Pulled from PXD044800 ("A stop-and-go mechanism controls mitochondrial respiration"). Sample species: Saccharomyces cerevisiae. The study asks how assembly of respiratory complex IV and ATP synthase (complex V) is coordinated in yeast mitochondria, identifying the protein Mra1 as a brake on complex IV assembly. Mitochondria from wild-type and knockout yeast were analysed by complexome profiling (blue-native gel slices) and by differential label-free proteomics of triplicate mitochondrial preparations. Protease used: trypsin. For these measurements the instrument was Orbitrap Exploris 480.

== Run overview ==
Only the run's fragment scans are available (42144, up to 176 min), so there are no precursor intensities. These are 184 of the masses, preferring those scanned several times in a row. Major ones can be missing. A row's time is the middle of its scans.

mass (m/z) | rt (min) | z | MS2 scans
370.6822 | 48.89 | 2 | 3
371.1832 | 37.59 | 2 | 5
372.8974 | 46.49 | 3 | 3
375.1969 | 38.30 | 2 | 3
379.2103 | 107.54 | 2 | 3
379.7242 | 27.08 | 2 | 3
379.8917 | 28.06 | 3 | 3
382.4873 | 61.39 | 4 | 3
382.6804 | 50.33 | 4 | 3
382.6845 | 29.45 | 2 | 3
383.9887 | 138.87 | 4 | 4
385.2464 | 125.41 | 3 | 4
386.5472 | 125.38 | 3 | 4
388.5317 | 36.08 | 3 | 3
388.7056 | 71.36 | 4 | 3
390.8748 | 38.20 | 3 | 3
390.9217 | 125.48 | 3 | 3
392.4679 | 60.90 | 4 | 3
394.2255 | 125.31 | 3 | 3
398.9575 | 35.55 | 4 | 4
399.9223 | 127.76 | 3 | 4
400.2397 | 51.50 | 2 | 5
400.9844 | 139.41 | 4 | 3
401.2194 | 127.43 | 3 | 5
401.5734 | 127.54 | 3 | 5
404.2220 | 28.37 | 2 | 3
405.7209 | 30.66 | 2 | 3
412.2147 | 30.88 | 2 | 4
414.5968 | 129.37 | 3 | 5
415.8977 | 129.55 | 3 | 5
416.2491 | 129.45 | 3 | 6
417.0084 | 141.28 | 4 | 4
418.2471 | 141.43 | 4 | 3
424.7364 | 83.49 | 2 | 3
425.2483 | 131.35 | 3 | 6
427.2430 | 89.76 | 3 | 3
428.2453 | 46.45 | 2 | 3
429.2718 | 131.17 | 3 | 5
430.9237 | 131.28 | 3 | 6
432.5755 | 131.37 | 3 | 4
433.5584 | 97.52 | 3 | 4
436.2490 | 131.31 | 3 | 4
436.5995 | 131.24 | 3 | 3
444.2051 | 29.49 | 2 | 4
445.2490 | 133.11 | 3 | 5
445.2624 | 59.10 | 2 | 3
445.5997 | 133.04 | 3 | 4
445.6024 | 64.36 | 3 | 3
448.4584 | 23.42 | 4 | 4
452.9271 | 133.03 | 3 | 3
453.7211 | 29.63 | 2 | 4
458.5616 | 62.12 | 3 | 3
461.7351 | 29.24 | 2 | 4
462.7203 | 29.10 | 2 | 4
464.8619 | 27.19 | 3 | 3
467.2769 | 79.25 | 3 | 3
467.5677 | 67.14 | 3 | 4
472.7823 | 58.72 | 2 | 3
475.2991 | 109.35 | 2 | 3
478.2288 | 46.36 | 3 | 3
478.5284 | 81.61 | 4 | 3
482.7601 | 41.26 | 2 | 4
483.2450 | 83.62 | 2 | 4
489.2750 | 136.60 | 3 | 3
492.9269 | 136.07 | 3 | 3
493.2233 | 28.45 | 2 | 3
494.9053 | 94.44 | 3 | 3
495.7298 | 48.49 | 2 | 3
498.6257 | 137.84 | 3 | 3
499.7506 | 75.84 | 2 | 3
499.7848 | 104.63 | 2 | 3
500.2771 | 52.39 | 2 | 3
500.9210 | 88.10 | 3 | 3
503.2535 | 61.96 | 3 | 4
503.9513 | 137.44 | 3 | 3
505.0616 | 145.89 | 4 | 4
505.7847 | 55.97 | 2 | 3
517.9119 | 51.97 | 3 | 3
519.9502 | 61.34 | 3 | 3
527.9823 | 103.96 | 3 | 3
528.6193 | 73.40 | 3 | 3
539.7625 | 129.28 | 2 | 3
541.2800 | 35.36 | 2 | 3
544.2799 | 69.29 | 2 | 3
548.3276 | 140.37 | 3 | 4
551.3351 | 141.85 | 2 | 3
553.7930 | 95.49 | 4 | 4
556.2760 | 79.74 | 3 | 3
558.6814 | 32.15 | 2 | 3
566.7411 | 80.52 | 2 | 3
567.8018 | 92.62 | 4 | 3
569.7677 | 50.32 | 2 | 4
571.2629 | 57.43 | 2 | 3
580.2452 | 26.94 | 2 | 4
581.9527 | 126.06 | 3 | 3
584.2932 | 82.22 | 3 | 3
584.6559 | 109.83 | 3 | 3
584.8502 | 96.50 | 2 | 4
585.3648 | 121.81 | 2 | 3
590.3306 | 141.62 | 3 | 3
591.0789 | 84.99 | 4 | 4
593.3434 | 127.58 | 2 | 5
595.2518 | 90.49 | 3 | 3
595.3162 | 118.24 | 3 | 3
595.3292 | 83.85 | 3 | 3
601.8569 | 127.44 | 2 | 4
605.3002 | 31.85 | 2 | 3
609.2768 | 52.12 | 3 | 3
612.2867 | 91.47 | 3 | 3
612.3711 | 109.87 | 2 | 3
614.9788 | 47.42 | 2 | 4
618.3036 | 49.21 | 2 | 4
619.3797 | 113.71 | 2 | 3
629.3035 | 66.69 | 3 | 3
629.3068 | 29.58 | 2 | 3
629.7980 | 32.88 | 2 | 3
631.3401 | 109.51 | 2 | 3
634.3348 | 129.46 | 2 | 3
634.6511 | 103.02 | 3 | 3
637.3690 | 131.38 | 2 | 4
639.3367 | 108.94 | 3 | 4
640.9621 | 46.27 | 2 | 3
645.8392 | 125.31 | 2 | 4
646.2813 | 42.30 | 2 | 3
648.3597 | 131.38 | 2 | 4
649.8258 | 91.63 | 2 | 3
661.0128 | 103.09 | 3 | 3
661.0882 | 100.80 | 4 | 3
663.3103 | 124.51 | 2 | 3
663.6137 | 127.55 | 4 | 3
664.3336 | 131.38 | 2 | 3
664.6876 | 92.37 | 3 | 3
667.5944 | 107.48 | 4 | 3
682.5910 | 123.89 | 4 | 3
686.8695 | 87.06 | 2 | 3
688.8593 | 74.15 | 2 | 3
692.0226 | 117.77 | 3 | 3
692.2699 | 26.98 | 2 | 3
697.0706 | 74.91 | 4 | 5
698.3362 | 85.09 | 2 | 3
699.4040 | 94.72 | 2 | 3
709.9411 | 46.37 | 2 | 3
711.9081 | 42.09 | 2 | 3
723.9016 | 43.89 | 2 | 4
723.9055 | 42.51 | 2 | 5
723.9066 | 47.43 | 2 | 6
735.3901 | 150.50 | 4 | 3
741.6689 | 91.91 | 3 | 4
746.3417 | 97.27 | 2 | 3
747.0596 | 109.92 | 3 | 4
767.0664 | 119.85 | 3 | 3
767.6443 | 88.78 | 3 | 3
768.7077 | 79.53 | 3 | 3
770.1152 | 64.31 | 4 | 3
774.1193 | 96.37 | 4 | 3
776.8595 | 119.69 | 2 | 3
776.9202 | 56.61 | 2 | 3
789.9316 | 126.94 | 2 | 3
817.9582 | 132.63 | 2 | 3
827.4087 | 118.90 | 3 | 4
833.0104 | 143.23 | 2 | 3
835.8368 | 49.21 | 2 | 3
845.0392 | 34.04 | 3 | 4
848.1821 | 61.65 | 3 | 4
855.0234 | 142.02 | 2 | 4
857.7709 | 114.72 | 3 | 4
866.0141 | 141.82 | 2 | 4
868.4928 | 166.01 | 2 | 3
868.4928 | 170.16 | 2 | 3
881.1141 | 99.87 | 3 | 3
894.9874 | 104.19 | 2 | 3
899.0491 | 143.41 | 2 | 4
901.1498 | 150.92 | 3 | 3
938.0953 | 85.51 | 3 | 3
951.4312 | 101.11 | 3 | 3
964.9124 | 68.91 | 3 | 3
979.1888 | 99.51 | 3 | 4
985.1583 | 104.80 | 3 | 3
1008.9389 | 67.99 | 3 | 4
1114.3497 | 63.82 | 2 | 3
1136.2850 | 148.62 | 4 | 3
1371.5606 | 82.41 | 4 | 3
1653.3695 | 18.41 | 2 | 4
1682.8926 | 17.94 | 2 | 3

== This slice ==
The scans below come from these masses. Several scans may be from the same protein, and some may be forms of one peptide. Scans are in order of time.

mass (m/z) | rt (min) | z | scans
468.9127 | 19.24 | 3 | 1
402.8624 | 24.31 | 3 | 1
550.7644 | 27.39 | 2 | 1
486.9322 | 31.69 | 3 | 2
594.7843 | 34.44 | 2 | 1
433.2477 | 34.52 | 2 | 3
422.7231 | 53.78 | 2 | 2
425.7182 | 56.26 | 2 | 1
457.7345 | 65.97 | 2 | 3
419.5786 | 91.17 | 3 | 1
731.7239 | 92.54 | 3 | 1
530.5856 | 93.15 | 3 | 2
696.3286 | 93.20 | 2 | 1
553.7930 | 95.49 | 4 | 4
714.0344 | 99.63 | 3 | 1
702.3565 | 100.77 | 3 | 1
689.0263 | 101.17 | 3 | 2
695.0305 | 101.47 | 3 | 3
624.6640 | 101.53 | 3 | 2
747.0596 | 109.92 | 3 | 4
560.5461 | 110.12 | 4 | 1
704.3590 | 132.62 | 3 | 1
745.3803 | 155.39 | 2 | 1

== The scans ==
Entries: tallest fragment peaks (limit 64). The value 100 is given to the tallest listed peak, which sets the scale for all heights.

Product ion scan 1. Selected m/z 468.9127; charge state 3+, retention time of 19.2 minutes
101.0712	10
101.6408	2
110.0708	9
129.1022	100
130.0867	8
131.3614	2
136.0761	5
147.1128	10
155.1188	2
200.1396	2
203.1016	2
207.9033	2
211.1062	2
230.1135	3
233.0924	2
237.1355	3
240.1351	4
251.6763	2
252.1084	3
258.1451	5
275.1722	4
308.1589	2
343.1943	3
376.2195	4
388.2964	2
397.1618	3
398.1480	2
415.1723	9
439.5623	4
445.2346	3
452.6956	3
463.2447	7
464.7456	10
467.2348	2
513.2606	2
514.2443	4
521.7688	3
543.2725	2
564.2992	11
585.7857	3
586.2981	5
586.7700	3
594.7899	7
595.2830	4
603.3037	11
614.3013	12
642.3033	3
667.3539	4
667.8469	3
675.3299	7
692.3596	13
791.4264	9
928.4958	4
Interpreted peaks:
m/z 147.1128: y1 +K
m/z 275.1722: y2 +Q
m/z 376.2195: y3 +T
m/z 564.2992: y5 +TS
m/z 692.3596: y6 +Q
m/z 791.4264: y7 +V
m/z 928.4958: y8 +H
m/z 464.7456: y8^2+
m/z 521.7688: y9^2+ +N
m/z 603.3037: y10^2+ +Y
m/z 667.3539: y11^2+ +K
m/z 200.1396: b2 +AK
m/z 614.3013: b5 +YNH
m/z 129.1022: y1-H2O
m/z 130.0867: y1-NH3
m/z 258.1451: y2-NH3
m/z 445.2346: y4-H2O
m/z 675.3299: y6-NH3
m/z 513.2606: y9-NH3^2+
m/z 594.7899: y10-NH3^2+
m/z 230.1135: internal QT
m/z 237.1355: internal HV
m/z 252.1084: internal NH
m/z 415.1723: internal YNH
m/z 514.2443: internal YNHV
m/z 101.0712: imm(Q)
m/z 110.0708: imm(H)
m/z 136.0761: imm(Y)
Peptide: AKYNHVQTSTQK 0.99

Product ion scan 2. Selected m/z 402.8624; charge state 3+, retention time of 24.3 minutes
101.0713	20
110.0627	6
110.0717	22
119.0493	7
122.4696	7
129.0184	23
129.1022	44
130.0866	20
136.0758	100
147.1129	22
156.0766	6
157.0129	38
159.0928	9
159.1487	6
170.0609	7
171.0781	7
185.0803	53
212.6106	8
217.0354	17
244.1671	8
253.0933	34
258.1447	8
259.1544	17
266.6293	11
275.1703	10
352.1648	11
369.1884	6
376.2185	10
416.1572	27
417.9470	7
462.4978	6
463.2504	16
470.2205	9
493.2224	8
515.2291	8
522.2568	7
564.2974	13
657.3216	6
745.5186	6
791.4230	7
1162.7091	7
Against scan 1, this peptide measures about 198.15 Da lighter. The peaks in common include scan 1's y1, y2, y3, y5 and y7. Moved by the same mass: that scan's b5 to 416.1572 (b3 here).
Interpreted peaks:
m/z 147.1129: y1 +K
m/z 275.1703: y2 +Q
m/z 376.2185: y3 +T
m/z 463.2504: y4 +S
m/z 564.2974: y5 +T
m/z 791.4230: y7 +VQ
m/z 522.2568: y9^2+ +N(deam)H
m/z 416.1572: b3 +YN(deam)H
m/z 515.2291: b4 +V
m/z 129.1022: y1-H2O
m/z 130.0866: y1-NH3
m/z 258.1447: y2-NH3
m/z 253.0933: internal N(deam)H
m/z 101.0713: imm(Q)
m/z 110.0717: imm(H)
m/z 136.0758: imm(Y)
Peptide: YN(deam)HVQTSTQK 0.98

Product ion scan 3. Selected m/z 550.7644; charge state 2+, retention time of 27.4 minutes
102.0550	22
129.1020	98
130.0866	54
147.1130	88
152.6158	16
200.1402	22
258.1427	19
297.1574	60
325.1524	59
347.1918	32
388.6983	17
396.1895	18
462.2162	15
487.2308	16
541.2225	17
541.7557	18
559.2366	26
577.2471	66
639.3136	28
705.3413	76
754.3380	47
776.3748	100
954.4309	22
Interpreted peaks:
m/z 147.1130: y1 +K
m/z 347.1918: y3 +AE
m/z 462.2162: y4 +D
m/z 577.2471: y5 +D
m/z 705.3413: y6 +K
m/z 776.3748: y7 +A
m/z 388.6983: y7^2+
m/z 325.1524: b3 +(pyro)-ENV
m/z 396.1895: b4 +A
m/z 639.3136: b6 +KD
m/z 754.3380: b7 +D
m/z 954.4309: b9 +AE
m/z 129.1020: y1-H2O
m/z 130.0866: y1-NH3
m/z 258.1427: y2-H2O
m/z 559.2366: y5-H2O
m/z 297.1574: a3
m/z 541.7557: p-H2O^2+
m/z 200.1402: internal AK
m/z 102.0550: imm(E)
Peptide: (pyro)-ENVAKDDAEK 0.75; else other 0.25

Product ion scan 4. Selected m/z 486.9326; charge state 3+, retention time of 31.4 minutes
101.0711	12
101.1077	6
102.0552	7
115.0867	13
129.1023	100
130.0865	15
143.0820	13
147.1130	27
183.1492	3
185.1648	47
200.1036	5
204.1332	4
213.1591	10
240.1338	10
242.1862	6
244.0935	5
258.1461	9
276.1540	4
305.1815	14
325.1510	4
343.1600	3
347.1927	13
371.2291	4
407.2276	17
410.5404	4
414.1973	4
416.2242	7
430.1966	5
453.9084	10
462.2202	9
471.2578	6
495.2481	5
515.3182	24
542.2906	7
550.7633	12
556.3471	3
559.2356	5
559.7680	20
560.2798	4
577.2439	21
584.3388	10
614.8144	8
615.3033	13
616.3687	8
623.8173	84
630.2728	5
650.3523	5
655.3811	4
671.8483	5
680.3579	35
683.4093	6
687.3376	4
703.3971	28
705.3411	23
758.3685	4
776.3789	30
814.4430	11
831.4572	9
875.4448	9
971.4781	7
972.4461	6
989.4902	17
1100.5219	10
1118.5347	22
Interpreted peaks:
m/z 147.1130: y1 +K
m/z 276.1540: y2 +E
m/z 347.1927: y3 +A
m/z 462.2202: y4 +D
m/z 577.2439: y5 +D
m/z 705.3411: y6 +K
m/z 776.3789: y7 +A
m/z 875.4448: y8 +V
m/z 989.4902: y9 +N
m/z 495.2481: y9^2+
m/z 1118.5347: y10 +E
m/z 559.7680: y10^2+
m/z 623.8173: y11^2+ +K
m/z 680.3579: y12^2+ +L
m/z 453.9084: y12^3+
m/z 213.1591: b2 +VL
m/z 584.3388: b5 +KEN
m/z 683.4093: b6 +V
m/z 129.1023: y1-H2O
m/z 130.0865: y1-NH3
m/z 258.1461: y2-H2O
m/z 559.2356: y5-H2O
m/z 687.3376: y6-H2O
m/z 758.3685: y7-H2O
m/z 971.4781: y9-H2O
m/z 1100.5219: y10-H2O
m/z 550.7633: y10-H2O^2+
m/z 614.8144: y11-H2O^2+
m/z 615.3033: y11-NH3^2+
m/z 671.8483: y12-NH3^2+
m/z 185.1648: a2
m/z 556.3471: a5
m/z 242.1862: internal LK
m/z 244.0935: internal EN
m/z 325.1510: internal ENV-H2O
m/z 343.1600: internal ENV
m/z 371.2291: internal LKE
m/z 414.1973: internal ENVA
m/z 430.1966: internal AKDD
m/z 471.2578: internal KENV
m/z 101.1077: imm(K)
m/z 102.0552: imm(E)
Peptide: VLKENVAKDDAEK 0.99

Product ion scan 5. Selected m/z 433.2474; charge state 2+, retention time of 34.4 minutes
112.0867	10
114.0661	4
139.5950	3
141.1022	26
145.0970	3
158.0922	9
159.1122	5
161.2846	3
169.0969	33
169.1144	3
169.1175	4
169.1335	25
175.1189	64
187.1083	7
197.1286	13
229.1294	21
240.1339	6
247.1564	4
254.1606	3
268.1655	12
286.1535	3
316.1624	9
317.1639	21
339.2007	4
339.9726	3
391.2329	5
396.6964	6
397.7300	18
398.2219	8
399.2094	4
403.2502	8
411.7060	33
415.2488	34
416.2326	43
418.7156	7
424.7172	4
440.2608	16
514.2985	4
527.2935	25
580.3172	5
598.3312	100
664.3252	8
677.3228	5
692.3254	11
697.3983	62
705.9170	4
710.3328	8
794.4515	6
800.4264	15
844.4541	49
Interpreted peaks:
m/z 187.1083: y2 +PA
m/z 440.2608: y4 +PR
m/z 527.2935: y5 +S
m/z 598.3312: y6 +A
m/z 697.3983: y7 +V
m/z 794.4515: y8 +P
m/z 397.7300: y8^2+
m/z 169.0969: b2 +AP
m/z 268.1655: b3 +V
m/z 339.2007: b4 +A
m/z 580.3172: y6-H2O
m/z 141.1022: a2
m/z 112.0867: imm(R-NH3)
Peptide: APVASPRPA 0.99

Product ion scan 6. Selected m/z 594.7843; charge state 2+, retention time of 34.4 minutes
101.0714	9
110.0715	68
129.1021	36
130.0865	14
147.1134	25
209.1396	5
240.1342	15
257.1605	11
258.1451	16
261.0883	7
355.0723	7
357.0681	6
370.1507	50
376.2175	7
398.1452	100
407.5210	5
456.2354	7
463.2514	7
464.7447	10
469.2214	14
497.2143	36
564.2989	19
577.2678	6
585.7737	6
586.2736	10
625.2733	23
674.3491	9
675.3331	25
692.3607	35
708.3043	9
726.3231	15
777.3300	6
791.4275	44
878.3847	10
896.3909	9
Against scan 2, this peptide measures about 18.01 Da lighter. Shared peaks include scan 2's y1, y3, y4, y5 and y7. Moved by the same mass: scan 2's b3 to 398.1452, b4 to 497.2143.
Interpreted peaks:
m/z 147.1134: y1 +K
m/z 376.2175: y3 +TQ
m/z 463.2514: y4 +S
m/z 564.2989: y5 +T
m/z 692.3607: y6 +Q
m/z 791.4275: y7 +V
m/z 464.7447: y8^2+ +H
m/z 261.0883: b2 +YN(-nh3)
m/z 398.1452: b3 +H
m/z 497.2143: b4 +V
m/z 625.2733: b5 +Q
m/z 726.3231: b6 +T
m/z 129.1021: y1-H2O
m/z 130.0865: y1-NH3
m/z 257.1605: y2-H2O
m/z 258.1451: y2-NH3
m/z 674.3491: y6-H2O
m/z 675.3331: y6-NH3
m/z 456.2354: y8-NH3^2+
m/z 708.3043: b6-H2O
m/z 896.3909: b8-H2O
m/z 370.1507: a3
m/z 469.2214: a4
m/z 585.7737: p-H2O^2+
m/z 586.2736: p-NH3^2+
m/z 101.0714: imm(Q)
m/z 110.0715: imm(H)
Peptide: YN(-nh3)HVQTSTQK 0.75; else other 0.25

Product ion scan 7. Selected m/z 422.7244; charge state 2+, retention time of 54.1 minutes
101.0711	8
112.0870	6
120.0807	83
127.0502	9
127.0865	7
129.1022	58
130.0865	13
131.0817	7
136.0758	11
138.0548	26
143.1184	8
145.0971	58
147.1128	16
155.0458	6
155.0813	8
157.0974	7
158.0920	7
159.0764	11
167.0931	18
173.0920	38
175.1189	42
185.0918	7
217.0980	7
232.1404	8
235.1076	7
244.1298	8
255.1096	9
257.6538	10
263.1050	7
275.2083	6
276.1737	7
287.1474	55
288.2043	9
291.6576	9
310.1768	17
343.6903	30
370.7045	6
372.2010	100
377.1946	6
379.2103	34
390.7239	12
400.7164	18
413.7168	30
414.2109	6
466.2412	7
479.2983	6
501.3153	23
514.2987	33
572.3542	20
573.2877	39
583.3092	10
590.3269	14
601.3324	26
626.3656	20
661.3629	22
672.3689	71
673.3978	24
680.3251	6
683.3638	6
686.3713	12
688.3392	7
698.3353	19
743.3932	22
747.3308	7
Interpreted peaks:
m/z 175.1189: y1 +R
m/z 232.1404: y2 +G
m/z 379.2103: y3 +F
m/z 573.2877: y4 +H(cam)
m/z 287.1474: y4^2+
m/z 686.3713: y5 +L
m/z 343.6903: y5^2+
m/z 743.3932: y6 +G
m/z 372.2010: y6^2+
m/z 159.0764: b2 +TG
m/z 466.2412: b4 +LH(cam)
m/z 158.0920: y1-NH3
m/z 131.0817: a2
m/z 413.7168: p-H2O^2+
m/z 414.2109: p-NH3^2+
m/z 112.0870: imm(R-NH3)
m/z 120.0807: imm(F)
Peptide: TGLH(cam)FGR 0.90

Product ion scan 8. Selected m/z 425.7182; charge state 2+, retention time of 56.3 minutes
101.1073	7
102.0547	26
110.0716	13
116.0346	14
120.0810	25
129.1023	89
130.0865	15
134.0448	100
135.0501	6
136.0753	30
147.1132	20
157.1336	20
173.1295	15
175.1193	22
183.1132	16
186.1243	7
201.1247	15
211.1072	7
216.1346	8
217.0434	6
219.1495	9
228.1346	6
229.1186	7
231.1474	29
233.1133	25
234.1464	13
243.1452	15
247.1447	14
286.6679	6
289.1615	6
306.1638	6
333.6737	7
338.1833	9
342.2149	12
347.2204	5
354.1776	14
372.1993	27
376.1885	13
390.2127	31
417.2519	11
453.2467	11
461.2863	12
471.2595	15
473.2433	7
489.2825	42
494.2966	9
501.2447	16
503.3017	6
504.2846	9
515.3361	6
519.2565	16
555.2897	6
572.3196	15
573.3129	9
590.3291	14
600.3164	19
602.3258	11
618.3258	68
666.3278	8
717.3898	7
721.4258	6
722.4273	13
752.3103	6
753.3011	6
Interpreted peaks:
m/z 134.0448: y1 +D
m/z 233.1133: y2 +V
m/z 243.1452: b3 +GGK
m/z 390.2127: b4 +F
m/z 489.2825: b5 +V
m/z 618.3258: b6 +E
m/z 717.3898: b7 +V
m/z 116.0346: y1-H2O
m/z 372.1993: b4-H2O
m/z 600.3164: b6-H2O
m/z 461.2863: a5
m/z 590.3291: a6
m/z 376.1885: internal FVE
m/z 504.2846: internal KFVE
m/z 101.1073: imm(K)
m/z 102.0547: imm(E)
m/z 120.0810: imm(F)
m/z 135.0501: y1 M+1
Peptide: GGKFVEVD 0.95

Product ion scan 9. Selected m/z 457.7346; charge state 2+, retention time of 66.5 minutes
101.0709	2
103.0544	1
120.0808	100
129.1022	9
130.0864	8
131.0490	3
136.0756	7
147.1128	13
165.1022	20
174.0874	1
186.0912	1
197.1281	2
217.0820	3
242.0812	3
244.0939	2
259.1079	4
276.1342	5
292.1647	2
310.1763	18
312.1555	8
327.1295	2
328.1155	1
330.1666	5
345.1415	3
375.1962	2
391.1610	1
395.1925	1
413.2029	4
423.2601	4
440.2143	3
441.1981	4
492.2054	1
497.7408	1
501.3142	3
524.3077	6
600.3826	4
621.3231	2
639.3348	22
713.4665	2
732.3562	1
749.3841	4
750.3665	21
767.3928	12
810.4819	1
Interpreted peaks:
m/z 147.1128: y1 +K
m/z 310.1763: y2 +Y
m/z 423.2601: y3 +L
m/z 524.3077: y4 +T
m/z 639.3348: y5 +D
m/z 767.3928: y6 +Q
m/z 276.1342: b2 +FQ
m/z 391.1610: b3 +D
m/z 492.2054: b4 +T
m/z 129.1022: y1-H2O
m/z 130.0864: y1-NH3
m/z 292.1647: y2-H2O
m/z 621.3231: y5-H2O
m/z 749.3841: y6-H2O
m/z 750.3665: y6-NH3
m/z 375.1962: y6-H2O^2+
m/z 259.1079: b2-NH3
m/z 217.0820: internal DT
m/z 244.0939: internal QD
m/z 312.1555: internal DTL-H2O
m/z 327.1295: internal QDT-H2O
m/z 330.1666: internal DTL
m/z 345.1415: internal QDT
m/z 101.0709: imm(Q)
m/z 120.0808: imm(F)
m/z 136.0756: imm(Y)
Peptide: FQDTLYK 0.99

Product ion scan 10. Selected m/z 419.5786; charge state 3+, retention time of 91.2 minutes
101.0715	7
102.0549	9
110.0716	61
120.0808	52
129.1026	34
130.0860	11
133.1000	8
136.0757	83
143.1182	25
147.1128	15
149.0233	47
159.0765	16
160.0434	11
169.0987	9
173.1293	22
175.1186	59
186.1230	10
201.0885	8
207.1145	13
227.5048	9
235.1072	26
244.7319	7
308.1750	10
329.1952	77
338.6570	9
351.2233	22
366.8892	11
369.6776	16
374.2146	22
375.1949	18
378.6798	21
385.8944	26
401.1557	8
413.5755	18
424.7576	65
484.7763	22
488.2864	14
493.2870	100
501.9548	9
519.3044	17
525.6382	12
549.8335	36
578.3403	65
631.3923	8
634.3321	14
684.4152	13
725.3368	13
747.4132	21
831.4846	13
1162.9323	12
Compared with scan 7, this peptide measures about 412.28 Da heavier. Shared peaks include scan 7's b2 and y1. Shifted by that mass, divided by the ion's charge: that scan's y4^2+ to 493.2870 (y8^2+ here), y5^2+ to 549.8335 (y9^2+ here), y6^2+ to 578.3403 (y10^2+ here).
Interpreted peaks:
m/z 175.1186: y1 +R
m/z 351.2233: y6^2+
m/z 424.7576: y7^2+ +F
m/z 493.2870: y8^2+ +H
m/z 329.1952: y8^3+
m/z 549.8335: y9^2+ +L
m/z 366.8892: y9^3+
m/z 578.3403: y10^2+ +G
m/z 385.8944: y10^3+
m/z 159.0765: b2 +TG
m/z 684.4152: y6-NH3
m/z 831.4846: y7-NH3
m/z 484.7763: y8-NH3^2+
m/z 413.5755: p-H2O^3+
m/z 110.0716: imm(H)
m/z 120.0808: imm(F)
Peptide: TGLHFGRLSLR 0.99

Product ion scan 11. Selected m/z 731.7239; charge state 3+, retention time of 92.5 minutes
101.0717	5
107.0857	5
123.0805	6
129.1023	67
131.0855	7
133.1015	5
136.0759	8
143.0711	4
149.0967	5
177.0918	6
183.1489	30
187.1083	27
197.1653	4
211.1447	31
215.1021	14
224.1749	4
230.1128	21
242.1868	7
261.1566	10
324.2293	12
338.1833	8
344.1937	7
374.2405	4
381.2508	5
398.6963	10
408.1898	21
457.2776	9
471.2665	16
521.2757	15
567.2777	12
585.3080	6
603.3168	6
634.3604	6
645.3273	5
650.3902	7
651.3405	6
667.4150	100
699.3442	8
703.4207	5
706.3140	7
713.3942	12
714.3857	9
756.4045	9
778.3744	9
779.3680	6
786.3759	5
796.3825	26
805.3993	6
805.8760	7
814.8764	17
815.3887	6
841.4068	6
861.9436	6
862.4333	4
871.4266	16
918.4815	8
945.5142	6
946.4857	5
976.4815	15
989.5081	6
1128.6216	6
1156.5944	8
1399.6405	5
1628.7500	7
Interpreted peaks:
m/z 230.1128: y2 +PN
m/z 699.3442: y6
m/z 796.3825: y7 +P
m/z 398.6963: y7^2+
m/z 786.3759: y14^2+
m/z 1628.7500: y15 +G
m/z 814.8764: y15^2+
m/z 871.4266: y16^2+ +L
m/z 976.4815: y18^2+ +PL
m/z 242.1868: b2 +KI
m/z 918.4815: b17^2+
m/z 778.3744: y7-H2O
m/z 779.3680: y7-NH3
m/z 805.8760: y15-H2O^2+
m/z 862.4333: y16-H2O^2+
m/z 224.1749: b2-H2O
m/z 324.2293: internal IPL
m/z 381.2508: internal PLLG
m/z 567.2777: internal PPEDK
Peptide: KIPLLGPTLED(-h2o)HTPPEDKPN 0.10; else KIPLLGPT(-h2o)LEDHTPPEDKPN 0.10; else KIPLLGPTLEDHT(-h2o)PPEDKPN 0.10; else KIPLLGPTLE(-h2o)DHTPPEDKPN 0.05; else other 0.65
The peaks do not settle the modification site.

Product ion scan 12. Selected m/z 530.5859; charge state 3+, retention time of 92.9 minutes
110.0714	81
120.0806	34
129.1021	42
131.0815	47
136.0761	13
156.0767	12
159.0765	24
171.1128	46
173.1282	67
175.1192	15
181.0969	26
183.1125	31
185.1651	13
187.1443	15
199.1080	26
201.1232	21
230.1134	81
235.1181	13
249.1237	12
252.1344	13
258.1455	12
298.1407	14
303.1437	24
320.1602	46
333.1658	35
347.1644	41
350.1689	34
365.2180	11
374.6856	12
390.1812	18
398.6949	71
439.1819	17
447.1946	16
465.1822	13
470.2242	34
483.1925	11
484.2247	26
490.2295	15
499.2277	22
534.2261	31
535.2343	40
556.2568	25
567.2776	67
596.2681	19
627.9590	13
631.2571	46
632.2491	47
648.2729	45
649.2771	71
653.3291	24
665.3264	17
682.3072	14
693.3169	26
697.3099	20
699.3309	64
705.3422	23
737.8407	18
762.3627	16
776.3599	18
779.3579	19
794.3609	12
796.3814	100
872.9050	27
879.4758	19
Interpreted peaks:
m/z 230.1134: y2 +PN
m/z 699.3309: y6
m/z 350.1689: y6^2+
m/z 796.3814: y7 +P
m/z 398.6949: y7^2+
m/z 199.1080: b2 +PT
m/z 556.2568: b5 +LED
m/z 693.3169: b6 +H
m/z 347.1644: b6^2+
m/z 794.3609: b7 +T
m/z 682.3072: y6-NH3
m/z 779.3579: y7-NH3
m/z 390.1812: y7-NH3^2+
m/z 737.8407: y13-H2O^2+
m/z 181.0969: b2-H2O
m/z 776.3599: b7-H2O
m/z 171.1128: a2
m/z 665.3264: a6
m/z 439.1819: internal PPED
m/z 470.2242: internal PEDK
m/z 567.2776: internal PPEDK
m/z 110.0714: imm(H)
Peptide: PTLEDHTPPEDKPN 0.85; else other 0.15

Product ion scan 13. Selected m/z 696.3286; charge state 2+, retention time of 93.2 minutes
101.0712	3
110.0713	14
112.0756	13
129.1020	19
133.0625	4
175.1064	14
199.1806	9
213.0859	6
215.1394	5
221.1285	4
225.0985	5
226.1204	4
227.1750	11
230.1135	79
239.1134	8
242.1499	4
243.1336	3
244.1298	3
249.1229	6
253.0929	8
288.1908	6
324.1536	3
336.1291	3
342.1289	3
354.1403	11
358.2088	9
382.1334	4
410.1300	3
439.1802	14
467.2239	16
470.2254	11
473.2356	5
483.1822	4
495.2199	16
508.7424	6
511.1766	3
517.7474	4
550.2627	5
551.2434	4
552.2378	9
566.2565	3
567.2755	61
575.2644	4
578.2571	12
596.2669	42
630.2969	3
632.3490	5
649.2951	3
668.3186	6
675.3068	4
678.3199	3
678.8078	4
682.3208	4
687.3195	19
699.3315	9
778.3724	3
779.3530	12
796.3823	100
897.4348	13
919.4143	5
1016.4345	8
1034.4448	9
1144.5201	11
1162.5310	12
Against scan 12, the neutral mass is about 198.09 Da lighter. Shared peaks include that scan's y2, y6 and y7. Moved by the same mass: that scan's b6 to 495.2199 (b4 here), b7 to 596.2669 (b5 here).
Interpreted peaks:
m/z 133.0625: y1 +N
m/z 230.1135: y2 +P
m/z 358.2088: y3 +K
m/z 473.2356: y4 +D
m/z 699.3315: y6 +PE
m/z 796.3823: y7 +P
m/z 897.4348: y8 +T
m/z 517.7474: y9^2+ +H
m/z 575.2644: y10^2+ +D
m/z 243.1336: b2 +LE
m/z 495.2199: b4 +DH
m/z 596.2669: b5 +T
m/z 919.4143: b8 +PPE
m/z 1034.4448: b9 +D
m/z 1162.5310: b10 +K
m/z 630.2969: b11^2+ +P
m/z 213.0859: y2-NH3
m/z 778.3724: y7-H2O
m/z 779.3530: y7-NH3
m/z 508.7424: y9-H2O^2+
m/z 566.2565: y10-H2O^2+
m/z 578.2571: b5-H2O
m/z 675.3068: b6-H2O
m/z 1016.4345: b9-H2O
m/z 1144.5201: b10-H2O
m/z 215.1394: a2
m/z 467.2239: a4
m/z 687.3195: p-H2O^2+
m/z 225.0985: internal DH-CO
m/z 239.1134: internal HT
m/z 244.1298: internal DK
m/z 253.0929: internal DH
m/z 324.1536: internal PPE
m/z 336.1291: internal DHT-H2O
m/z 342.1289: internal PED
m/z 354.1403: internal DHT
m/z 382.1334: internal EDH
m/z 439.1802: internal PPED
m/z 470.2254: internal PEDK
m/z 483.1822: internal EDHT
m/z 567.2755: internal PPEDK
m/z 110.0713: imm(H)
Peptide: LEDHTPPEDKPN 0.99

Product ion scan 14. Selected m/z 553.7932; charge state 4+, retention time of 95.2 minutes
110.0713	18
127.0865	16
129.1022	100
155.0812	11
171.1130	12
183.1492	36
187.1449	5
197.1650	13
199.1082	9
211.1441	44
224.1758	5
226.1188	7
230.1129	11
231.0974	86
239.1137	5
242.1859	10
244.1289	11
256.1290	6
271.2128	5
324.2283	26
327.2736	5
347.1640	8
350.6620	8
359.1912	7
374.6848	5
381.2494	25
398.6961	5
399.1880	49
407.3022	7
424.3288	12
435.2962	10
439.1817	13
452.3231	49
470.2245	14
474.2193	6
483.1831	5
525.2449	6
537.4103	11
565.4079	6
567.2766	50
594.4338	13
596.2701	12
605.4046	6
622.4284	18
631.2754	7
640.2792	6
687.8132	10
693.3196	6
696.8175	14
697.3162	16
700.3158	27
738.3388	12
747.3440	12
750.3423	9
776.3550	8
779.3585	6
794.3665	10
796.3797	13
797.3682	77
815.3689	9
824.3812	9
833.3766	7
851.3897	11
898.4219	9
Interpreted peaks:
m/z 231.0974: y2 +PN(deam)
m/z 359.1912: y3 +K
m/z 474.2193: y4 +D
m/z 700.3158: y6 +PE
m/z 350.6620: y6^2+
m/z 797.3682: y7 +P
m/z 399.1880: y7^2+
m/z 898.4219: y8 +T
m/z 640.2792: y11^2+ +EDH
m/z 696.8175: y12^2+ +L
m/z 747.3440: y13^2+ +T
m/z 824.3812: y15^2+ +GP
m/z 242.1859: b2 +KI
m/z 452.3231: b4 +PL
m/z 565.4079: b5 +L
m/z 622.4284: b6 +G
m/z 779.3585: y7-H2O
m/z 631.2754: y11-H2O^2+
m/z 687.8132: y12-H2O^2+
m/z 738.3388: y13-H2O^2+
m/z 815.3689: y15-H2O^2+
m/z 224.1758: b2-H2O
m/z 435.2962: b4-NH3
m/z 605.4046: b6-NH3
m/z 424.3288: a4
m/z 537.4103: a5
m/z 594.4338: a6
m/z 127.0865: internal GP-CO
m/z 155.0812: internal GP
m/z 171.1130: internal LG
m/z 183.1492: internal IP-CO
m/z 199.1082: internal PT
m/z 211.1441: internal IP
m/z 239.1137: internal HT
m/z 244.1289: internal DK
m/z 256.1290: internal GPT
m/z 324.2283: internal IPL
m/z 381.2494: internal PLLG
m/z 439.1817: internal PPED
m/z 470.2245: internal PEDK
m/z 483.1831: internal EDHT
m/z 567.2766: internal PPEDK
m/z 693.3196: internal PTLEDH
m/z 110.0713: imm(H)
m/z 697.3162: y12^2+ M+1
Peptide: KIPLLGPTLEDHTPPEDKPN(deam) 0.99

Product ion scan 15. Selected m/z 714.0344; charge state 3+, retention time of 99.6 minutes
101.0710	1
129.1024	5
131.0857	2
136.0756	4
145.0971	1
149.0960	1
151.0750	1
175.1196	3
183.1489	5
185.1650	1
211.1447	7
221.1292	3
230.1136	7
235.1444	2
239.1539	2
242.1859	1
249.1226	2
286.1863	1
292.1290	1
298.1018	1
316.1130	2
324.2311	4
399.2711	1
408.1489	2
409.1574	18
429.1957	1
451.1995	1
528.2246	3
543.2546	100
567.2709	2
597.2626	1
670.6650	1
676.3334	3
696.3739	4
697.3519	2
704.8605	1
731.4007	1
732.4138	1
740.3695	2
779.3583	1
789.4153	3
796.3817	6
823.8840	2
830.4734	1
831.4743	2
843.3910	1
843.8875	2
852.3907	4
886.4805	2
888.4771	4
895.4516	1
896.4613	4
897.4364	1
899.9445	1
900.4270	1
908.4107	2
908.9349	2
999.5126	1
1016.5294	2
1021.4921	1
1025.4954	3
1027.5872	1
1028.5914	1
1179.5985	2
Interpreted peaks:
m/z 230.1136: y2 +PN
m/z 796.3817: y7
m/z 897.4364: y8 +T
m/z 823.8840: y14^2+
m/z 852.3907: y15^2+ +G
m/z 908.9349: y16^2+ +L
m/z 211.1447: b2 +IP
m/z 324.2311: b3 +L
m/z 779.3583: y7-NH3
m/z 843.3910: y15-H2O^2+
m/z 843.8875: y15-NH3^2+
m/z 899.9445: y16-H2O^2+
m/z 900.4270: y16-NH3^2+
m/z 183.1489: a2
Peptide: IPLLGPTLEDH(cam)TPPEDKPN 0.30; else IPLLGPTLE(cam)DHTPPEDKPN 0.05; else other 0.65
The peaks do not settle the modification site.

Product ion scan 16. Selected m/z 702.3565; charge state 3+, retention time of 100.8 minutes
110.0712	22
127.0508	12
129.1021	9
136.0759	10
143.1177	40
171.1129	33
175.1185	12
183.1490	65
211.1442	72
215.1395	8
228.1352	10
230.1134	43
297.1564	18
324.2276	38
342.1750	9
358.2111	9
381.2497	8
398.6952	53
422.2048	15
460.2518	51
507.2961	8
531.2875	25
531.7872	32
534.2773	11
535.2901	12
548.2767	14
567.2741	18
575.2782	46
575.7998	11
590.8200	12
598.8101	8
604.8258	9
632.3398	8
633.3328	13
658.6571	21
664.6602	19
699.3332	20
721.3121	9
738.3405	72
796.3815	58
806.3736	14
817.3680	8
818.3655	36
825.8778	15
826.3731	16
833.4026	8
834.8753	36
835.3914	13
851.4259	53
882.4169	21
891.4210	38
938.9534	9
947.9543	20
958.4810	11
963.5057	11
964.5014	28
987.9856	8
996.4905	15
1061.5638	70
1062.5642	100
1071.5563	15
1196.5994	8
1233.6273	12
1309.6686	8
Against scan 12, this peptide measures about 515.31 Da heavier. Shared peaks include that scan's y2, y6, y7 and y7^2+. Shifted by that mass, divided by the ion's charge: that scan's b5 to 1071.5563 (b10 here), b6^2+ to 604.8258 (b11^2+ here), b7 to 1309.6686 (b12 here).
Interpreted peaks:
m/z 230.1134: y2 +PN
m/z 358.2111: y3 +K
m/z 699.3332: y6 +PED
m/z 796.3815: y7 +P
m/z 398.6952: y7^2+
m/z 806.3736: y14^2+
m/z 834.8753: y15^2+ +G
m/z 891.4210: y16^2+ +L
m/z 947.9543: y17^2+ +L
m/z 996.4905: y18^2+ +P
m/z 664.6602: y18^3+
m/z 211.1442: b2 +IP
m/z 324.2276: b3 +L
m/z 1071.5563: b10
m/z 604.8258: b11^2+ +H
m/z 1309.6686: b12 +T
m/z 825.8778: y15-H2O^2+
m/z 826.3731: y15-NH3^2+
m/z 882.4169: y16-H2O^2+
m/z 938.9534: y17-H2O^2+
m/z 987.9856: y18-NH3^2+
m/z 183.1490: a2
m/z 381.2497: internal PLLG
m/z 567.2741: internal PPEDK
m/z 110.0712: imm(H)
Peptide: IPLLGPTLEDHTPPEDKPN and a sodium ion in place of a proton (+21.982 Da), position not fixed by the fragments 0.90

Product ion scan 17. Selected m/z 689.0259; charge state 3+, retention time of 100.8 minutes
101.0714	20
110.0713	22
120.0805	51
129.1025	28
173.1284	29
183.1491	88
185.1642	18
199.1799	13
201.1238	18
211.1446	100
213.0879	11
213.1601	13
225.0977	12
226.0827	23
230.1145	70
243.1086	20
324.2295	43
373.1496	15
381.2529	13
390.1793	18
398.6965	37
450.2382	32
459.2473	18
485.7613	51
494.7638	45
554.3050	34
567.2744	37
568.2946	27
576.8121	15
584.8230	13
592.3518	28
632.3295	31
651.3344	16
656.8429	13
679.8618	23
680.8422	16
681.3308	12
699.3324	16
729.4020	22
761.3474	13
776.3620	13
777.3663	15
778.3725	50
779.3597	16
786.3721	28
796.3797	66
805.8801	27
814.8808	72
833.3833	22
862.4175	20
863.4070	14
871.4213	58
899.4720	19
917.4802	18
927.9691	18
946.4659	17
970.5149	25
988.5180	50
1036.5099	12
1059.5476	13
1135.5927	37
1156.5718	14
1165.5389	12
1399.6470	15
Interpreted peaks:
m/z 230.1145: y2 +PN
m/z 699.3324: y6
m/z 796.3797: y7 +P
m/z 398.6965: y7^2+
m/z 786.3721: y14^2+
m/z 814.8808: y15^2+ +G
m/z 871.4213: y16^2+ +L
m/z 927.9691: y17^2+ +L
m/z 651.3344: y18^3+ +P
m/z 211.1446: b2 +IP
m/z 324.2295: b3 +L
m/z 584.8230: b11^2+
m/z 213.0879: y2-NH3
m/z 778.3725: y7-H2O
m/z 779.3597: y7-NH3
m/z 390.1793: y7-NH3^2+
m/z 777.3663: y14-H2O^2+
m/z 805.8801: y15-H2O^2+
m/z 862.4175: y16-H2O^2+
m/z 183.1491: a2
m/z 381.2529: internal PLLG
m/z 567.2744: internal PPEDK
m/z 110.0713: imm(H)
Peptide: IPLLGPTLED(-h2o)HTPPEDKPN 0.15; else IPLLGPT(-h2o)LEDHTPPEDKPN 0.10; else IPLLGPTLE(-h2o)DHTPPEDKPN 0.10; else other 0.65
The peaks do not settle the modification site.

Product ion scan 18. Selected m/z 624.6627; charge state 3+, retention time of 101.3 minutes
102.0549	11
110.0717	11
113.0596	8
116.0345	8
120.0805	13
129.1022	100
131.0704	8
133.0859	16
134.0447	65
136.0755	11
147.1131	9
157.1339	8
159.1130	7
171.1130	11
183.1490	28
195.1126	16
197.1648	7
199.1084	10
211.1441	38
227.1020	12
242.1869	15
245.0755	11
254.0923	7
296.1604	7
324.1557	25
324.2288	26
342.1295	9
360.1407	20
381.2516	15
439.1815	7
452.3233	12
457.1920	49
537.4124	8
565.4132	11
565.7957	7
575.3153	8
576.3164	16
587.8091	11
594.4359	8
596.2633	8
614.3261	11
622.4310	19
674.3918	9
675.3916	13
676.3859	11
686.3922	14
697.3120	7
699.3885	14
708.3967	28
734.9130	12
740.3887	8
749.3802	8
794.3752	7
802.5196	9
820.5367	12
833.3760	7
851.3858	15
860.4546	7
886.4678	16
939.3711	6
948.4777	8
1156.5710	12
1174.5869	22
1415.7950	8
Against scan 14, the neutral mass is about 340.18 Da lighter. The peaks in common include scan 14's b2, b4, b5 and b6. Shifted by that mass: that scan's y4 to 134.0447 (y1 here), y6 to 360.1407 (y3 here), y7 to 457.1920 (y4 here).
Interpreted peaks:
m/z 134.0447: y1 +D
m/z 360.1407: y3 +PE
m/z 457.1920: y4 +P
m/z 939.3711: y8
m/z 242.1869: b2 +KI
m/z 452.3233: b4 +PL
m/z 565.4132: b5 +L
m/z 622.4310: b6 +G
m/z 820.5367: b8 +PT
m/z 1415.7950: b13
m/z 708.3967: b13^2+
m/z 116.0345: y1-H2O
m/z 245.0755: y2-H2O
m/z 342.1295: y3-H2O
m/z 439.1815: y4-H2O
m/z 802.5196: b8-H2O
m/z 699.3885: b13-H2O^2+
m/z 537.4124: a5
m/z 594.4359: a6
m/z 296.1604: internal TPP
m/z 324.1557: internal PPE
m/z 324.2288: internal IPL
m/z 381.2516: internal PLLG
m/z 102.0549: imm(E)
m/z 110.0717: imm(H)
Peptide: KIPLLGPTLEDHTPPED 0.99

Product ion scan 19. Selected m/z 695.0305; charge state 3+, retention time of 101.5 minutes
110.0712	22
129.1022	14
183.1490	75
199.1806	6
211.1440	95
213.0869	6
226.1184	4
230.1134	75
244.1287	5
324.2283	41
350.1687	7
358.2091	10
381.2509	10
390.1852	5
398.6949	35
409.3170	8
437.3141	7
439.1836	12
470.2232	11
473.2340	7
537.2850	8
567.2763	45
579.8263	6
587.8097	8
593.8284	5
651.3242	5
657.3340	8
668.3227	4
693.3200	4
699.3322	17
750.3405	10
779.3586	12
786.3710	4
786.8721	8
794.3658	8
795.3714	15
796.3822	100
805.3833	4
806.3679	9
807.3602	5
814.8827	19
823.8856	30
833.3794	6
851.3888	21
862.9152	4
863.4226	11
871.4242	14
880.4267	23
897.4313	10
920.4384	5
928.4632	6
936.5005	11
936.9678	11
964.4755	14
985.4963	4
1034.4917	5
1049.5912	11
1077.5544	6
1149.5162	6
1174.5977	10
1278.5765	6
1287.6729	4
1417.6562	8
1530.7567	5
Against scan 16, the neutral mass is about 21.98 Da lighter. Recurring here: scan 16's b2, b3, y2, y3, y6, y7 and y7^2+. Moved by the same mass, divided by the ion's charge: that scan's b10 to 1049.5912, b11^2+ to 593.8284, y14^2+ to 795.3714, y15^2+ to 823.8856, y16^2+ to 880.4267.
Interpreted peaks:
m/z 230.1134: y2 +PN
m/z 358.2091: y3 +K
m/z 473.2340: y4 +D
m/z 699.3322: y6 +PE
m/z 350.1687: y6^2+
m/z 796.3822: y7 +P
m/z 398.6949: y7^2+
m/z 897.4313: y8 +T
m/z 1034.4917: y9 +H
m/z 1149.5162: y10 +D
m/z 1278.5765: y11 +E
m/z 795.3714: y14^2+ +PTL
m/z 823.8856: y15^2+ +G
m/z 880.4267: y16^2+ +L
m/z 936.9678: y17^2+ +L
m/z 985.4963: y18^2+ +P
m/z 657.3340: y18^3+
m/z 211.1440: b2 +IP
m/z 324.2283: b3 +L
m/z 437.3141: b4 +L
m/z 1049.5912: b10
m/z 593.8284: b11^2+ +H
m/z 213.0869: y2-NH3
m/z 779.3586: y7-NH3
m/z 390.1852: y7-NH3^2+
m/z 786.3710: y14-H2O^2+
m/z 786.8721: y14-NH3^2+
m/z 814.8827: y15-H2O^2+
m/z 871.4242: y16-H2O^2+
m/z 928.4632: y17-NH3^2+
m/z 183.1490: a2
m/z 409.3170: a4
m/z 244.1287: internal DK
m/z 381.2509: internal PLLG
m/z 439.1836: internal PPED
m/z 470.2232: internal PEDK
m/z 567.2763: internal PPEDK
m/z 693.3200: internal PTLEDH
m/z 110.0712: imm(H)
Peptide: IPLLGPTLEDHTPPEDKPN 0.99

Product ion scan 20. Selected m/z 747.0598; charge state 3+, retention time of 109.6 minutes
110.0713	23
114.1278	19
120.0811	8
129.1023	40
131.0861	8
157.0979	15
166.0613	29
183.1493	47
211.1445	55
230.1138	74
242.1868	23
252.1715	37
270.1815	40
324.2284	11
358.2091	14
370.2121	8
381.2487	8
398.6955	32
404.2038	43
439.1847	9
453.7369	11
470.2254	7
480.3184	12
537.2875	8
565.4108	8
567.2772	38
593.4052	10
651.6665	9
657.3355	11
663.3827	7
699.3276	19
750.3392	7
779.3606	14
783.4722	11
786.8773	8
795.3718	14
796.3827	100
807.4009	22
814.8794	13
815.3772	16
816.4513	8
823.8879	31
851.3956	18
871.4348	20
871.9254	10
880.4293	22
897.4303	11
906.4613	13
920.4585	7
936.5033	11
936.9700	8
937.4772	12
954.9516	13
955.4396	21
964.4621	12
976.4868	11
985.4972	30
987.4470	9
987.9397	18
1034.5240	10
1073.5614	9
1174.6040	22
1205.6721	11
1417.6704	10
Against scan 19, the neutral mass is about 156.09 Da heavier. Recurring here: that scan's y7^2+, y8, y14^2+, y15^2+, y16^2+, y17^2+, y18^2+ and y18^3+. Shifted by that mass: that scan's b3 to 480.3184 (b4 here), b4 to 593.4052 (b5 here), b10 to 1205.6721 (b11 here).
Interpreted peaks:
m/z 230.1138: y2 +PN
m/z 358.2091: y3 +K
m/z 699.3276: y6 +PED
m/z 796.3827: y7 +P
m/z 398.6955: y7^2+
m/z 897.4303: y8 +T
m/z 795.3718: y14^2+
m/z 823.8879: y15^2+ +G
m/z 880.4293: y16^2+ +L
m/z 936.9700: y17^2+ +L
m/z 985.4972: y18^2+ +P
m/z 657.3355: y18^3+
m/z 157.0979: b1 +(fo)-K
m/z 270.1815: b2 +I
m/z 480.3184: b4 +PL
m/z 593.4052: b5 +L
m/z 1205.6721: b11
m/z 779.3606: y7-NH3
m/z 814.8794: y15-H2O^2+
m/z 815.3772: y15-NH3^2+
m/z 976.4868: y18-H2O^2+
m/z 252.1715: b2-H2O
m/z 129.1023: a1
m/z 242.1868: a2
m/z 565.4108: a5
m/z 183.1493: internal IP-CO
m/z 211.1445: internal IP
m/z 324.2284: internal IPL
m/z 381.2487: internal PLLG
m/z 439.1847: internal PPED
m/z 470.2254: internal PEDK
m/z 567.2772: internal PPEDK
m/z 110.0713: imm(H)
m/z 937.4772: y17^2+ M+1
Peptide: (fo)-KIPLLGPTLEDHTPPEDKPN 0.70; else K(fo)IPLLGPTLEDHTPPEDKPN 0.10; else other 0.20
The peaks do not settle the modification site.

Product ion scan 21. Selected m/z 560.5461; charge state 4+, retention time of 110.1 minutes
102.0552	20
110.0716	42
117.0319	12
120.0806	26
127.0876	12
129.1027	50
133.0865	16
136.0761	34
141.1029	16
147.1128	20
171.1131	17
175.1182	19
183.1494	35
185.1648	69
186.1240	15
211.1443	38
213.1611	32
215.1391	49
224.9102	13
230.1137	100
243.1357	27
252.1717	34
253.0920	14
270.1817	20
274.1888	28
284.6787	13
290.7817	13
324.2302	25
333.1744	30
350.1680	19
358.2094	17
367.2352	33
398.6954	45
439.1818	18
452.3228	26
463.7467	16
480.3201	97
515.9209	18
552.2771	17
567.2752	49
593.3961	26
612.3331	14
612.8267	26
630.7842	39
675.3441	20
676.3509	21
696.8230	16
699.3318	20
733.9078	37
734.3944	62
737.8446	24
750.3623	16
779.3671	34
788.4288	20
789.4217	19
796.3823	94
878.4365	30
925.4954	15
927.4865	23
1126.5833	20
Interpreted peaks:
m/z 230.1137: y2 +PN
m/z 358.2094: y3 +K
m/z 699.3318: y6 +PED
m/z 350.1680: y6^2+
m/z 796.3823: y7 +P
m/z 398.6954: y7^2+
m/z 270.1817: b2 +(fo)-KI
m/z 367.2352: b3 +P
m/z 480.3201: b4 +L
m/z 593.3961: b5 +L
m/z 779.3671: y7-NH3
m/z 630.7842: y11-H2O^2+
m/z 737.8446: y13-H2O^2+
m/z 252.1717: b2-H2O
m/z 175.1182: b3-H2O^2+
m/z 129.1027: a1
m/z 452.3228: a4
m/z 171.1131: internal LG
m/z 183.1494: internal IP-CO
m/z 211.1443: internal IP
m/z 215.1391: internal TL
m/z 243.1357: internal LE
m/z 253.0920: internal DH
m/z 324.2302: internal IPL
m/z 439.1818: internal PPED
m/z 567.2752: internal PPEDK
m/z 102.0552: imm(E)
m/z 110.0716: imm(H)
Peptide: (fo)-KIPLLGPTLEDHTPPEDKPN 0.25; else K(fo)IPLLGPTLEDHTPPEDKPN 0.05; else other 0.70
The peaks do not settle the modification site.

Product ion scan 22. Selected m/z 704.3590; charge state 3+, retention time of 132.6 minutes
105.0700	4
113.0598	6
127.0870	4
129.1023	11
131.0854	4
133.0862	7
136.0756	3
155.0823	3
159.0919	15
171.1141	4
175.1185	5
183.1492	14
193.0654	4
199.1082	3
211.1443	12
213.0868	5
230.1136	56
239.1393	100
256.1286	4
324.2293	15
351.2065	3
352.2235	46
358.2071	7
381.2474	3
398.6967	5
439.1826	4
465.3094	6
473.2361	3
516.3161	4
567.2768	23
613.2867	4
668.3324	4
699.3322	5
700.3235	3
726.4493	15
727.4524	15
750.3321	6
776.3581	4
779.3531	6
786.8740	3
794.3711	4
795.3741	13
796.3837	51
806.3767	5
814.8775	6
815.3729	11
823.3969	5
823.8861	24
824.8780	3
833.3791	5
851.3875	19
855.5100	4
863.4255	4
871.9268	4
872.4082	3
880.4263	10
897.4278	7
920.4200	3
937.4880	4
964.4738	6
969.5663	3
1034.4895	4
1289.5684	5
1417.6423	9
Relative to scan 19, this peptide measures about 27.99 Da heavier. Recurring here: that scan's y6, y7, y7^2+, y8, y9, y14^2+, y15^2+ and y16^2+. Moved by the same mass: that scan's b3 to 352.2235, b4 to 465.3094.
Interpreted peaks:
m/z 230.1136: y2 +PN
m/z 358.2071: y3 +K
m/z 473.2361: y4 +D
m/z 699.3322: y6 +PE
m/z 796.3837: y7 +P
m/z 398.6967: y7^2+
m/z 897.4278: y8 +T
m/z 1034.4895: y9 +H
m/z 795.3741: y14^2+
m/z 823.8861: y15^2+ +G
m/z 880.4263: y16^2+ +L
m/z 239.1393: b2 +(fo)-IP
m/z 352.2235: b3 +L
m/z 465.3094: b4 +L
m/z 213.0868: y2-NH3
m/z 779.3531: y7-NH3
m/z 814.8775: y15-H2O^2+
m/z 815.3729: y15-NH3^2+
m/z 211.1443: a2
m/z 324.2293: a3
m/z 127.0870: internal GP-CO
m/z 155.0823: internal GP
m/z 171.1141: internal LG
m/z 199.1082: internal PT
m/z 256.1286: internal GPT
m/z 381.2474: internal PLLG
m/z 439.1826: internal PPED
m/z 567.2768: internal PPEDK
Peptide: (fo)-IPLLGPTLEDHTPPEDKPN 0.85; else other 0.15

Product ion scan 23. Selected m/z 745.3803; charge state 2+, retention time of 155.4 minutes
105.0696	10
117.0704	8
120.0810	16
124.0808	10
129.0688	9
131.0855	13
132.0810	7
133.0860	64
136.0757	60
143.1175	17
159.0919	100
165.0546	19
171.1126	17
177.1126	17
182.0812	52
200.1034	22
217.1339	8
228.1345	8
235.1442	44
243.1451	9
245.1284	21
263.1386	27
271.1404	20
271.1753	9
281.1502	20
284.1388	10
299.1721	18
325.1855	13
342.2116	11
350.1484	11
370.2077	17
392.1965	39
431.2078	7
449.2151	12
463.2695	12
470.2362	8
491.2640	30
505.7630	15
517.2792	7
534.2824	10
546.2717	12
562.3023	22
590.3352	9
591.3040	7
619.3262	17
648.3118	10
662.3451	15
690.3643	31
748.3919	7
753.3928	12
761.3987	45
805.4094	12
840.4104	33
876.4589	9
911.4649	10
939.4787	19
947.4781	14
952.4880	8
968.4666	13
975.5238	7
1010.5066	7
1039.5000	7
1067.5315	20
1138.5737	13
Interpreted peaks:
m/z 182.0812: y1 +Y
m/z 281.1502: y2 +V
m/z 263.1386: b2 +VY
m/z 449.2151: b3 +W
m/z 546.2717: b4 +P
m/z 840.4104: b6 +FF
m/z 939.4787: b7 +V
m/z 1010.5066: b8 +A
m/z 1067.5315: b9 +G
m/z 1138.5737: b10 +A
m/z 245.1284: b2-H2O
m/z 431.2078: b3-H2O
m/z 235.1442: a2
m/z 200.1034: internal AGA
m/z 228.1345: internal VAG
m/z 271.1404: internal AGAA
m/z 299.1721: internal VAGA
m/z 392.1965: internal PFF
m/z 491.2640: internal PFFV
m/z 562.3023: internal PFFVA
m/z 619.3262: internal PFFVAG
m/z 120.0810: imm(F)
m/z 136.0757: imm(Y)
m/z 159.0919: imm(W)
Peptide: VYWPFFVAGAAVY 0.99

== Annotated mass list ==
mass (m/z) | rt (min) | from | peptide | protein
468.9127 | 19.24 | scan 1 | AKYNHVQTSTQK | MRH1 (or a close relative)
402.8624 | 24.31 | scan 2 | YN(deam)HVQTSTQK | MRH1 (or a close relative)
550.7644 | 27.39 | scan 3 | (pyro)-ENVAKDDAEK (uncertain) | MNP1, if the peptide is right
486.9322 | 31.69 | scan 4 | VLKENVAKDDAEK | MNP1
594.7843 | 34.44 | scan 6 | YN(-nh3)HVQTSTQK (uncertain) | MRH1 (or a close relative), if the peptide is right
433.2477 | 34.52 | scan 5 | APVASPRPA | MRH1
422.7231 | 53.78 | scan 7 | TGLH(cam)FGR | QCR10
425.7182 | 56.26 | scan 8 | GGKFVEVD | ATP18
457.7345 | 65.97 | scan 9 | FQDTLYK | QCR10
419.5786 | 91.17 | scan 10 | TGLHFGRLSLR | QCR10
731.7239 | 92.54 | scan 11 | KIPLLGPTLED(-h2o)HTPPEDKPN (only a guess) | QCR10, if the peptide is right
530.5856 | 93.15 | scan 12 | PTLEDHTPPEDKPN | QCR10
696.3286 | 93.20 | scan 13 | LEDHTPPEDKPN | QCR10
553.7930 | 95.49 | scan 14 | KIPLLGPTLEDHTPPEDKPN(deam) | QCR10
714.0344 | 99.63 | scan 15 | IPLLGPTLEDH(cam)TPPEDKPN (only a guess) | QCR10, if the peptide is right
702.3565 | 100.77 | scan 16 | IPLLGPTLEDHTPPEDKPN with a sodium ion in place of a proton (+21.982 Da) (unlocalised) | QCR10
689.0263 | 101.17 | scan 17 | IPLLGPTLED(-h2o)HTPPEDKPN (only a guess) | QCR10, if the peptide is right
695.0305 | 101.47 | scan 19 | IPLLGPTLEDHTPPEDKPN | QCR10
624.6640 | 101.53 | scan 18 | KIPLLGPTLEDHTPPED | QCR10
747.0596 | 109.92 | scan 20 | (fo)-KIPLLGPTLEDHTPPEDKPN (uncertain) | QCR10, if the peptide is right
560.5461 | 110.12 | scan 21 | (fo)-KIPLLGPTLEDHTPPEDKPN (only a guess) | QCR10, if the peptide is right
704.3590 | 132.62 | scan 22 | (fo)-IPLLGPTLEDHTPPEDKPN | QCR10
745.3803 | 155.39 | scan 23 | VYWPFFVAGAAVY | ATP18

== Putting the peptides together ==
- Scans 1, 2 and 5: 3 peptides of Protein MRH1 (MRH1, Q12117). These scans cover residues 93-104 and 285-293 of its 320 residues. 2 of the peptides could also come from a close relative. Scan 6 may belong here too.
- Scans 7, 9, 10, 12, 13, 14, 16, 18, 19 and 22: 8 peptides of Cytochrome b-c1 complex subunit 10, mitochondrial (QCR10, P37299). These scans cover residues 11-21 and 51-77 of its 77 residues. Scans 11, 15, 17, 20 and 21 may belong here too.
- Scans 8 and 23: 2 peptides of ATP synthase subunit J, mitochondrial (ATP18, P81450). These scans cover residues 12-24 and 52-59 of its 59 residues.